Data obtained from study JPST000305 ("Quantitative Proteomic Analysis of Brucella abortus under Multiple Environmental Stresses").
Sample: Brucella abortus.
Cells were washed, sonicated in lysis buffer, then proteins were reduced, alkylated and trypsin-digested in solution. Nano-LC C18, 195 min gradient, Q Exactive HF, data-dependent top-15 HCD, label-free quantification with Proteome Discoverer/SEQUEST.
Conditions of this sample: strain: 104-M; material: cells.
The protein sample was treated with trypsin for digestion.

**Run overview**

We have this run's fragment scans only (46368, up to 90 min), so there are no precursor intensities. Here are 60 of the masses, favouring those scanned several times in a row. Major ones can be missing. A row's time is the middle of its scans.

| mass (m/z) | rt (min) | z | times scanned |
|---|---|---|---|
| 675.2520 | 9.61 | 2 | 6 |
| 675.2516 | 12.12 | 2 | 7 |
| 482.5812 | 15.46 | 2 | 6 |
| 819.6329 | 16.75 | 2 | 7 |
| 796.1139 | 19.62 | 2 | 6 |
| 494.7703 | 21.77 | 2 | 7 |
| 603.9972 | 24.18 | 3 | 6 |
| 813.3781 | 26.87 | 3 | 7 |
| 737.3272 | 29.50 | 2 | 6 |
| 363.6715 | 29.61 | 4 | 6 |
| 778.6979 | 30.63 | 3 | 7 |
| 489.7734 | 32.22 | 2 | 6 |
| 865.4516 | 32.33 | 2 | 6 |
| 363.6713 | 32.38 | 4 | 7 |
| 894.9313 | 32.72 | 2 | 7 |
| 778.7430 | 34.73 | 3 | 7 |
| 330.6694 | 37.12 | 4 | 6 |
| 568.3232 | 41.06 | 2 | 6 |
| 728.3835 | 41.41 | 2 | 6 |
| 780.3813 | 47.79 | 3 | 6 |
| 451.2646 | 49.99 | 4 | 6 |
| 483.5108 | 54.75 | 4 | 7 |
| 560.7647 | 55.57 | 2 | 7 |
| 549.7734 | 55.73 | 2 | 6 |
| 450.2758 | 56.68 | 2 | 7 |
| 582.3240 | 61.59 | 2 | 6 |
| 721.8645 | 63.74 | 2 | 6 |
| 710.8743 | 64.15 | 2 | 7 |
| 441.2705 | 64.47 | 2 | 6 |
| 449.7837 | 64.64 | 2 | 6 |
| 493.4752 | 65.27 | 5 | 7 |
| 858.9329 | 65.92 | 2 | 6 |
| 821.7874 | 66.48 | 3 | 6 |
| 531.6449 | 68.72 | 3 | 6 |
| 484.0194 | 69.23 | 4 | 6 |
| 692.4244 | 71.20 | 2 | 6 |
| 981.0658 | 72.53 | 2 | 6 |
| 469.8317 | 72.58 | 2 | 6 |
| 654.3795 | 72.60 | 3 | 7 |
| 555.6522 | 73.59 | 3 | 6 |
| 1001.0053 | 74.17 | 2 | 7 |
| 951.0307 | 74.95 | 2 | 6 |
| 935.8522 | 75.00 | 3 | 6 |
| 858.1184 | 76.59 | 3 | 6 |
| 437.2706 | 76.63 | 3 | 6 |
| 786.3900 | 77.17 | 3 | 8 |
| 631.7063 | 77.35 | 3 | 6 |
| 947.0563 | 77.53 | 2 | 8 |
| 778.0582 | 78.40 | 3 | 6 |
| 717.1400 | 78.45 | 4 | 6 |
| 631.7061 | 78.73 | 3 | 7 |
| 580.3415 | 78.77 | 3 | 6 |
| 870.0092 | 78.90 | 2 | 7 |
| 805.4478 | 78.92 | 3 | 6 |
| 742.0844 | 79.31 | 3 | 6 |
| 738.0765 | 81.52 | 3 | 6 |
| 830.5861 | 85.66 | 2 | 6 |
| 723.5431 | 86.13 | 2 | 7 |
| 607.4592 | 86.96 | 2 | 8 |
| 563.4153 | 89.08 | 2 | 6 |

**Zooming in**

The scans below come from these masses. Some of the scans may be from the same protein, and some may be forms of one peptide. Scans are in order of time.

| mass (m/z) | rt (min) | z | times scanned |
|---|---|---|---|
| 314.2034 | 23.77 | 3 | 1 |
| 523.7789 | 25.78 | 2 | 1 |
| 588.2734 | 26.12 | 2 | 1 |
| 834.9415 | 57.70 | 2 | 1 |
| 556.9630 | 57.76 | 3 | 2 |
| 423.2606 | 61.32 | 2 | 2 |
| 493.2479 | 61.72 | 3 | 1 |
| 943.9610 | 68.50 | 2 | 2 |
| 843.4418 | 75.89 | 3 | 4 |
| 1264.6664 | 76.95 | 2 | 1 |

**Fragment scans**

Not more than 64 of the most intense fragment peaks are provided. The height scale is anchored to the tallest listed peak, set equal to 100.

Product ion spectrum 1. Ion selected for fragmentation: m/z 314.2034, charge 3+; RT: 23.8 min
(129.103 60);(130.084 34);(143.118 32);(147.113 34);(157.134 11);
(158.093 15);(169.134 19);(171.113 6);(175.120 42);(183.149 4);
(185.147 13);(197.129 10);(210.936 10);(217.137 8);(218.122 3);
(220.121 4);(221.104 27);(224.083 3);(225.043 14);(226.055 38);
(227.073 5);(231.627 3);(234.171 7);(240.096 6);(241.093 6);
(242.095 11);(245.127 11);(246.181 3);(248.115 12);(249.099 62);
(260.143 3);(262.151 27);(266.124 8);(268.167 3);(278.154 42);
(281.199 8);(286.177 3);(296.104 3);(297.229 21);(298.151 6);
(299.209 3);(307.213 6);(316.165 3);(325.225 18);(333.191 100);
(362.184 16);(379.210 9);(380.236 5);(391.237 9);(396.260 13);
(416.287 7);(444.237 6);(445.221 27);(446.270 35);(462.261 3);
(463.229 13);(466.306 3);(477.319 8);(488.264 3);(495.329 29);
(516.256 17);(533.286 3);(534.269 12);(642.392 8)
Assignment: GLKPVLASR - 99%
From: Saccharopine dehydrogenase NADP binding domain-containing protein (BruAb2_1086, Q576H5)
Labelled peaks: [(175.120, "y1 +R"), (262.151, "y2 +S"), (333.191, "y3 +A"), (446.270, "y4 +L"), (642.392, "y6 +PV"), (171.113, "b2 +GL"), (299.209, "b3 +K"), (396.260, "b4 +P"), (495.329, "b5 +V"), (158.093, "y1-NH3"), (245.127, "y2-NH3"), (316.165, "y3-NH3"), (281.199, "b3-H2O"), (477.319, "b5-H2O"), (143.118, "a2"), (325.225, "internal-KPV")]

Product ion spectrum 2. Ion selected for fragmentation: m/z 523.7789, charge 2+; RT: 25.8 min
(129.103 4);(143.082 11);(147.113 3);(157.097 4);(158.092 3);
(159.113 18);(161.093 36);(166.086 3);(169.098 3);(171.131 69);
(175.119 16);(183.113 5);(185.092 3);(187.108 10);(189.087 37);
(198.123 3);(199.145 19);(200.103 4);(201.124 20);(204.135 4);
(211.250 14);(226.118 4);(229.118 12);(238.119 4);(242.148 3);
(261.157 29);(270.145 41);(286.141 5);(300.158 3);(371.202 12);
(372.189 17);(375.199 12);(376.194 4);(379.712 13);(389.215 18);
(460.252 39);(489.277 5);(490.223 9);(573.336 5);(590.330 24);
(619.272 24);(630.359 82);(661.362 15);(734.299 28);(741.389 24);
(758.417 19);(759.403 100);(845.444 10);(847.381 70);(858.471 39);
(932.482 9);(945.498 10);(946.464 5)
Assignment: TSVEGLAQGGK - 99%
From: Saccharopine dehydrogenase NADP binding domain-containing protein (BruAb2_1086, Q576H5)
Labelled peaks: [(147.113, "y1 +K"), (204.135, "y2 +G"), (261.157, "y3 +G"), (389.215, "y4 +Q"), (460.252, "y5 +A"), (573.336, "y6 +L"), (630.359, "y7 +G"), (759.403, "y8 +E"), (858.471, "y9 +V"), (945.498, "y10 +S"), (189.087, "b2 +TS"), (129.103, "y1-H2O"), (187.108, "y2-NH3"), (372.189, "y4-NH3"), (741.389, "y8-H2O"), (371.202, "y8-H2O++"), (270.145, "b3-H2O"), (161.093, "a2"), (200.103, "internal-AQ"), (229.118, "internal-VE"), (242.148, "internal-GLA"), (286.141, "internal-VEG"), (300.158, "internal-EGL")]
Probably mixed in: LSSPATLNSR (2+, m/z 523.29): y1 175.119, b2 201.124, y3 376.194, y4 489.277, y5 590.330, y6 661.362, y7 758.417, y8 845.444, y9 932.482

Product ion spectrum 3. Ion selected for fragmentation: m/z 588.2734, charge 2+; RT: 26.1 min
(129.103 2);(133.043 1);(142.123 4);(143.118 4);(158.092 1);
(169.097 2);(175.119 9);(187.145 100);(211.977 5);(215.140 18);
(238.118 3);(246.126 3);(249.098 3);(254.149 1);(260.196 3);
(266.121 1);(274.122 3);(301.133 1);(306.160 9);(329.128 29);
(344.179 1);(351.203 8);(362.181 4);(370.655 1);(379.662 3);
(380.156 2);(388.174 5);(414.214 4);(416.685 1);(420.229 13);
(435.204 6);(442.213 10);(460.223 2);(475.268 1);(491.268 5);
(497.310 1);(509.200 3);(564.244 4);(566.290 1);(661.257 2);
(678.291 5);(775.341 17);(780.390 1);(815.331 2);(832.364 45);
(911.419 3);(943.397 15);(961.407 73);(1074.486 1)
Assignment: TIEGPNEEMR - 99%
From: Saccharopine dehydrogenase NADP binding domain-containing protein (BruAb2_1086, Q576H5)
Labelled peaks: [(175.119, "y1 +R"), (306.160, "y2 +M"), (435.204, "y3 +E"), (564.244, "y4 +E"), (678.291, "y5 +N"), (775.341, "y6 +P"), (388.174, "y6++"), (832.364, "y7 +G"), (416.685, "y7++"), (961.407, "y8 +E"), (1074.486, "y9 +I"), (215.140, "b2 +TI"), (344.179, "b3 +E"), (158.092, "y1-NH3"), (661.257, "y5-NH3"), (379.662, "y6-NH3++"), (815.331, "y7-NH3"), (943.397, "y8-H2O"), (187.145, "a2")]

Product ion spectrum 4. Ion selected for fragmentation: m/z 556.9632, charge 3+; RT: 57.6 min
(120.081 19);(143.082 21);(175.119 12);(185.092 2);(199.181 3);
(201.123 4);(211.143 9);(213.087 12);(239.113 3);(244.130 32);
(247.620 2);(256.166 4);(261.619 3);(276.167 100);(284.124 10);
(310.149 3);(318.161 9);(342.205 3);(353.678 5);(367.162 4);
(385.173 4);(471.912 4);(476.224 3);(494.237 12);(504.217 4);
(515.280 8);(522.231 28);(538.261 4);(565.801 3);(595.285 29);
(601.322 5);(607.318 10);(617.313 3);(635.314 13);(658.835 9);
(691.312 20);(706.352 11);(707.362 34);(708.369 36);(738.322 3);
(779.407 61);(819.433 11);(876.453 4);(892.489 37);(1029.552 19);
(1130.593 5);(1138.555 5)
Assignment: AALPDATHLALGFDTR - 99%
From: Saccharopine dehydrogenase NADP binding domain-containing protein (BruAb2_1086, Q576H5)
Labelled peaks: [(175.119, "y1 +R"), (276.167, "y2 +T"), (538.261, "y4 +FD"), (595.285, "y5 +G"), (708.369, "y6 +L"), (779.407, "y7 +A"), (892.489, "y8 +L"), (1029.552, "y9 +H"), (515.280, "y9++"), (1130.593, "y10 +T"), (565.801, "y10++"), (601.322, "y11++ +A"), (658.835, "y12++ +D"), (707.362, "y13++ +P"), (471.912, "y13+++"), (143.082, "b2 +AA"), (256.166, "b3 +L"), (185.092, "internal-PD-CO"), (211.143, "internal-LP"), (213.087, "internal-PD"), (239.113, "internal-TH"), (284.124, "internal-PDA"), (385.173, "internal-PDAT"), (522.231, "internal-PDATH"), (635.314, "internal-PDATHL"), (120.081, "Imm-F")]

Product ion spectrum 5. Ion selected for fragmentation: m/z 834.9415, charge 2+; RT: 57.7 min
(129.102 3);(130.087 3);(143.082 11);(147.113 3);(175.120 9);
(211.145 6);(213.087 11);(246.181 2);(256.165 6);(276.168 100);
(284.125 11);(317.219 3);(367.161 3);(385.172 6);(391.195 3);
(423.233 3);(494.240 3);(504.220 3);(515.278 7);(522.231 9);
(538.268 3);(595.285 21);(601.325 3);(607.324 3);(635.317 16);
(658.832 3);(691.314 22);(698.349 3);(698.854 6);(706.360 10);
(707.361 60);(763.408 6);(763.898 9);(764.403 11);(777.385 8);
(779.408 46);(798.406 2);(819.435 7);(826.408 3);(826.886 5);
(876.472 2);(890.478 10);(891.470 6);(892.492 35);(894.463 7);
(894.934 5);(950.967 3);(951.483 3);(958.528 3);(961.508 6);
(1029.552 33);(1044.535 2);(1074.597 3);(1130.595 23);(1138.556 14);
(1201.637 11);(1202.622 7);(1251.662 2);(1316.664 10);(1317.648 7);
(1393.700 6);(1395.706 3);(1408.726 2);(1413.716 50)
The same neutral mass as scan 4, in a different charge state and at about the same time. Recurring here: scan 4's y7, y8, y9, y9++, y10, y11++, y12++ and y13++.
Assignment: AALPDATHLALGFDTR - 99%
From: Saccharopine dehydrogenase NADP binding domain-containing protein (BruAb2_1086, Q576H5)
Labelled peaks: [(175.120, "y1 +R"), (276.168, "y2 +T"), (391.195, "y3 +D"), (538.268, "y4 +F"), (595.285, "y5 +G"), (779.408, "y7 +AL"), (892.492, "y8 +L"), (1029.552, "y9 +H"), (515.278, "y9++"), (1130.595, "y10 +T"), (1201.637, "y11 +A"), (601.325, "y11++"), (1316.664, "y12 +D"), (658.832, "y12++"), (1413.716, "y13 +P"), (707.361, "y13++"), (763.898, "y14++ +L"), (143.082, "b2 +AA"), (256.165, "b3 +L"), (777.385, "b8"), (890.478, "b9 +L"), (961.508, "b10 +A"), (1074.597, "b11 +L"), (1393.700, "b14 +GFD"), (1395.706, "y13-H2O"), (698.349, "y13-H2O++"), (698.854, "y13-NH3++"), (211.145, "internal-LP"), (213.087, "internal-PD"), (284.125, "internal-PDA"), (385.172, "internal-PDAT"), (423.233, "internal-ATHL"), (522.231, "internal-PDATH"), (635.317, "internal-PDATHL"), (764.403, "y14++ isotope")]

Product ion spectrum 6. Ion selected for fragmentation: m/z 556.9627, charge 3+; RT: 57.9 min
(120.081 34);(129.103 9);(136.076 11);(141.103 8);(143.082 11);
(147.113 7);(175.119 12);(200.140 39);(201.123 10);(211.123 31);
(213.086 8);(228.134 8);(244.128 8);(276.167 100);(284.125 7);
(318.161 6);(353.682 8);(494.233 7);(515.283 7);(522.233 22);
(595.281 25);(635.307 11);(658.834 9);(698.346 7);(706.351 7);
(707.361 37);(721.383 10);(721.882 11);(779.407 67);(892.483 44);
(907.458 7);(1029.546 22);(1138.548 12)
The same precursor as scan 4 and at about the same time. Recurring here: scan 4's y2, y5, y7, y8, y9, y9++, y12++ and y13++.
Assignment: AALPDATHLALGFDTR - 99%
From: Saccharopine dehydrogenase NADP binding domain-containing protein (BruAb2_1086, Q576H5)
Labelled peaks: [(175.119, "y1 +R"), (276.167, "y2 +T"), (595.281, "y5 +GFD"), (779.407, "y7 +AL"), (892.483, "y8 +L"), (1029.546, "y9 +H"), (515.283, "y9++"), (658.834, "y12++ +DAT"), (707.361, "y13++ +P"), (143.082, "b2 +AA"), (698.346, "y13-H2O++"), (213.086, "internal-PD"), (284.125, "internal-PDA"), (522.233, "internal-PDATH"), (120.081, "Imm-F")]

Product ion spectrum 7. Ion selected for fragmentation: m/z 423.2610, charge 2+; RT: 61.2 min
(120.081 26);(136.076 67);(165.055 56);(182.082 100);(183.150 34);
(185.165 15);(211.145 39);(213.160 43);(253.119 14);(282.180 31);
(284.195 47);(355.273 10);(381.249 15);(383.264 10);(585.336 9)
Assignment: IVAVPLAY - 99%
From: Saccharopine dehydrogenase NADP binding domain-containing protein (BruAb2_1086, Q576H5)
Labelled peaks: [(182.082, "y1 +Y"), (253.119, "y2 +A"), (213.160, "b2 +IV"), (284.195, "b3 +A"), (383.264, "b4 +V"), (185.165, "a2"), (355.273, "a4"), (183.150, "internal-PL-CO"), (211.145, "internal-PL"), (282.180, "internal-PLA"), (381.249, "internal-AVPL"), (136.076, "Imm-Y")]

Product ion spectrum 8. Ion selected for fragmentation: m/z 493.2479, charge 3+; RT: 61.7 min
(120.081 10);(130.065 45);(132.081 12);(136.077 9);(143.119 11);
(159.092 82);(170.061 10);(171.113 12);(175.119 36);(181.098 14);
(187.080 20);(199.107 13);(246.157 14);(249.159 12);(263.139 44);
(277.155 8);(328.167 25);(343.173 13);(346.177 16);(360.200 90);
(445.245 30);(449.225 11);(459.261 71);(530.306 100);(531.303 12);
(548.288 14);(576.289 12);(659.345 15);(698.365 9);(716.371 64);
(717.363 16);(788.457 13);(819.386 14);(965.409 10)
Assignment: MPTFVWGEAVNAR - 99%
From: Saccharopine dehydrogenase NADP binding domain-containing protein (BruAb2_1086, Q576H5)
Labelled peaks: [(175.119, "y1 +R"), (246.157, "y2 +A"), (360.200, "y3 +N"), (530.306, "y5 +AV"), (659.345, "y6 +E"), (716.371, "y7 +G"), (576.289, "b5"), (819.386, "b7 +WG"), (343.173, "y3-NH3"), (698.365, "y7-H2O"), (548.288, "a5"), (143.119, "internal-AV-CO"), (171.113, "internal-AV"), (181.098, "internal-PT-H2O"), (199.107, "internal-PT"), (328.167, "internal-PTF-H2O"), (346.177, "internal-PTF"), (445.245, "internal-PTFV"), (120.081, "Imm-F"), (159.092, "Imm-W")]

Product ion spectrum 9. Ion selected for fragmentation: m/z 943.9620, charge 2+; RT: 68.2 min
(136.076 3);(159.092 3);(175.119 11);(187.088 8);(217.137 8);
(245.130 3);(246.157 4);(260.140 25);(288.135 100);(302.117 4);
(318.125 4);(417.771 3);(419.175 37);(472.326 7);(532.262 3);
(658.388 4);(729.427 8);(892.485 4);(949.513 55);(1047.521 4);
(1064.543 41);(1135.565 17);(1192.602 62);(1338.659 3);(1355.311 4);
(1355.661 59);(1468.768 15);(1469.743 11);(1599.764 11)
Assignment: TWMIYGAN[Deamidated]GYAGELIAR - 99%
From: Saccharopine dehydrogenase NADP binding domain-containing protein (BruAb2_1086, Q576H5)
Labelled peaks: [(175.119, "y1 +R"), (246.157, "y2 +A"), (472.326, "y4 +LI"), (658.388, "y6 +GE"), (729.427, "y7 +A"), (892.485, "y8 +Y"), (949.513, "y9 +G"), (1064.543, "y10 +N[Deamidated]"), (1135.565, "y11 +A"), (1192.602, "y12 +G"), (1355.661, "y13 +Y"), (288.135, "b2 +TW"), (419.175, "b3 +M"), (532.262, "b4 +I"), (1047.521, "y10-NH3"), (260.140, "a2"), (318.125, "internal-WM"), (136.076, "Imm-Y"), (159.092, "Imm-W")]

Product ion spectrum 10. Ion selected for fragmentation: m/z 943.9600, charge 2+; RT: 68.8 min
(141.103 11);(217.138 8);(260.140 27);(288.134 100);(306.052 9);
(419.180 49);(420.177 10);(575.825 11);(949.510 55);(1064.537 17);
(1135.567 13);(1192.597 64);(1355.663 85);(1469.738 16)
Same precursor as scan 9. Recurring here: scan 9's b2, y9, y10, y11, y12 and y13.
Assignment: TWMIYGAN[Deamidated]GYAGELIAR - 90%
From: Saccharopine dehydrogenase NADP binding domain-containing protein (BruAb2_1086, Q576H5)
Labelled peaks: [(949.510, "y9"), (1064.537, "y10 +N[Deamidated]"), (1135.567, "y11 +A"), (1192.597, "y12 +G"), (1355.663, "y13 +Y"), (288.134, "b2 +TW"), (260.140, "a2")]

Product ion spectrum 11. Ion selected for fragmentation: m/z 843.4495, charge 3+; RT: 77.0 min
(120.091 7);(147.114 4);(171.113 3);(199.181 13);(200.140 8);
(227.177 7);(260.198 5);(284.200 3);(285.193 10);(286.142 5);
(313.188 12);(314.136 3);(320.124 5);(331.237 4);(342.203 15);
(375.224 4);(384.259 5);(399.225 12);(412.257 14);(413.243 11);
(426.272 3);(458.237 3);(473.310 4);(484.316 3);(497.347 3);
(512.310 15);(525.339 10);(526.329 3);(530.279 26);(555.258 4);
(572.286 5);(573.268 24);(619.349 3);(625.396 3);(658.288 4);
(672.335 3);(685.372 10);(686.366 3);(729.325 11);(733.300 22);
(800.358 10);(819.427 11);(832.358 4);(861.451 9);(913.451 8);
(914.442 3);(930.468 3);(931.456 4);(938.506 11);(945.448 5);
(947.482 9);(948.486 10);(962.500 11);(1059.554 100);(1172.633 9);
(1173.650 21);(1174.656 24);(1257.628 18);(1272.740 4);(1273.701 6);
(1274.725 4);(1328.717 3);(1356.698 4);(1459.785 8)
Assignment: AAGIVIC[Carbamidomethyl]PGVGFDVIPTDC[Carbamidomethyl]IAAALK - 99%
From: Saccharopine dehydrogenase NADP binding domain-containing protein (BruAb2_1086, Q576H5)
Labelled peaks: [(147.114, "y1 +K"), (260.198, "y2 +L"), (331.237, "y3 +A"), (473.310, "y5 +AA"), (861.451, "y8 +DC[Carbamidomethyl]I"), (962.500, "y9 +T"), (1059.554, "y10 +P"), (530.279, "y10++"), (1172.633, "y11 +I"), (313.188, "b4"), (412.257, "b5 +V"), (525.339, "b6 +I"), (685.372, "b7 +C[Carbamidomethyl]"), (938.506, "b10 +PGV"), (1257.628, "b13 +GFD"), (1356.698, "b14 +V"), (384.259, "y4-H2O"), (285.193, "a4"), (497.347, "a6"), (171.113, "internal-GI"), (314.136, "internal-PTD"), (320.124, "internal-GFD"), (458.237, "internal-PGVGF"), (573.268, "internal-PGVGFD"), (658.288, "internal-PTDC[Carbamidomethyl]IA")]
Probably mixed in: LLDAVLLQAEMLDLK (2+, m/z 842.98): b2 227.177, b3 342.203, y3 375.224, b4 413.243, b5 512.310, y5 619.349, b6 625.396, y7 819.427, y8 947.482, y10 1173.650

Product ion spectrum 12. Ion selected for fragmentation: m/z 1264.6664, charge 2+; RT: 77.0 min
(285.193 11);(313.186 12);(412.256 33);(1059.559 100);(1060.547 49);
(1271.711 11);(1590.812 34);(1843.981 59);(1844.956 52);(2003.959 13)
The same neutral mass as scan 11, at another charge and at about the same time. Recurring here: that scan's b4, b5 and y10.
Assignment: AAGIVIC[Carbamidomethyl]PGVGFDVIPTDC[Carbamidomethyl]IAAALK - 90%
From: Saccharopine dehydrogenase NADP binding domain-containing protein (BruAb2_1086, Q576H5)
Labelled peaks: [(1059.559, "y10"), (1271.711, "y12 +VI"), (1590.812, "y15 +GFD"), (1843.981, "y18 +PGV"), (2003.959, "y19 +C[Carbamidomethyl]"), (313.186, "b4"), (412.256, "b5 +V"), (285.193, "a4")]

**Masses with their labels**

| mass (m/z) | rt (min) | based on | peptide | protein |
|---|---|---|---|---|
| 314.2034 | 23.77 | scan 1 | GLKPVLASR | Saccharopine dehydrogenase NADP binding domain-containing protein (Q576H5) |
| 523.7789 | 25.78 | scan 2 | TSVEGLAQGGK | Saccharopine dehydrogenase NADP binding domain-containing protein (Q576H5) |
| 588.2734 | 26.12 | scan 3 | TIEGPNEEMR | Saccharopine dehydrogenase NADP binding domain-containing protein (Q576H5) |
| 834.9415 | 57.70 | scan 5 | AALPDATHLALGFDTR | Saccharopine dehydrogenase NADP binding domain-containing protein (Q576H5) |
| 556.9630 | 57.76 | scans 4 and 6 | AALPDATHLALGFDTR | Saccharopine dehydrogenase NADP binding domain-containing protein (Q576H5) |
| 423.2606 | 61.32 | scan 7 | IVAVPLAY | Saccharopine dehydrogenase NADP binding domain-containing protein (Q576H5) |
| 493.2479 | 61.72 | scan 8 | MPTFVWGEAVNAR | Saccharopine dehydrogenase NADP binding domain-containing protein (Q576H5) |
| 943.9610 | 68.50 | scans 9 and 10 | TWMIYGAN[Deamidated]GYAGELIAR | Saccharopine dehydrogenase NADP binding domain-containing protein (Q576H5) |
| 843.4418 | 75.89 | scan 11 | AAGIVIC[Carbamidomethyl]PGVGFDVIPTDC[Carbamidomethyl]IAAALK | Saccharopine dehydrogenase NADP binding domain-containing protein (Q576H5) |
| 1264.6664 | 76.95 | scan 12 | AAGIVIC[Carbamidomethyl]PGVGFDVIPTDC[Carbamidomethyl]IAAALK | Saccharopine dehydrogenase NADP binding domain-containing protein (Q576H5) |

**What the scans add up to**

- Scans 1, 2, 3, 4, 5, 6, 7, 8, 9, 10, 11 and 12: 8 peptides of Saccharopine dehydrogenase NADP binding domain-containing protein (BruAb2_1086, Q576H5). These scans cover residues 4-20, 26-34, 118-158, 168-178, 185-192, 266-275 and 278-290 of its 351 residues.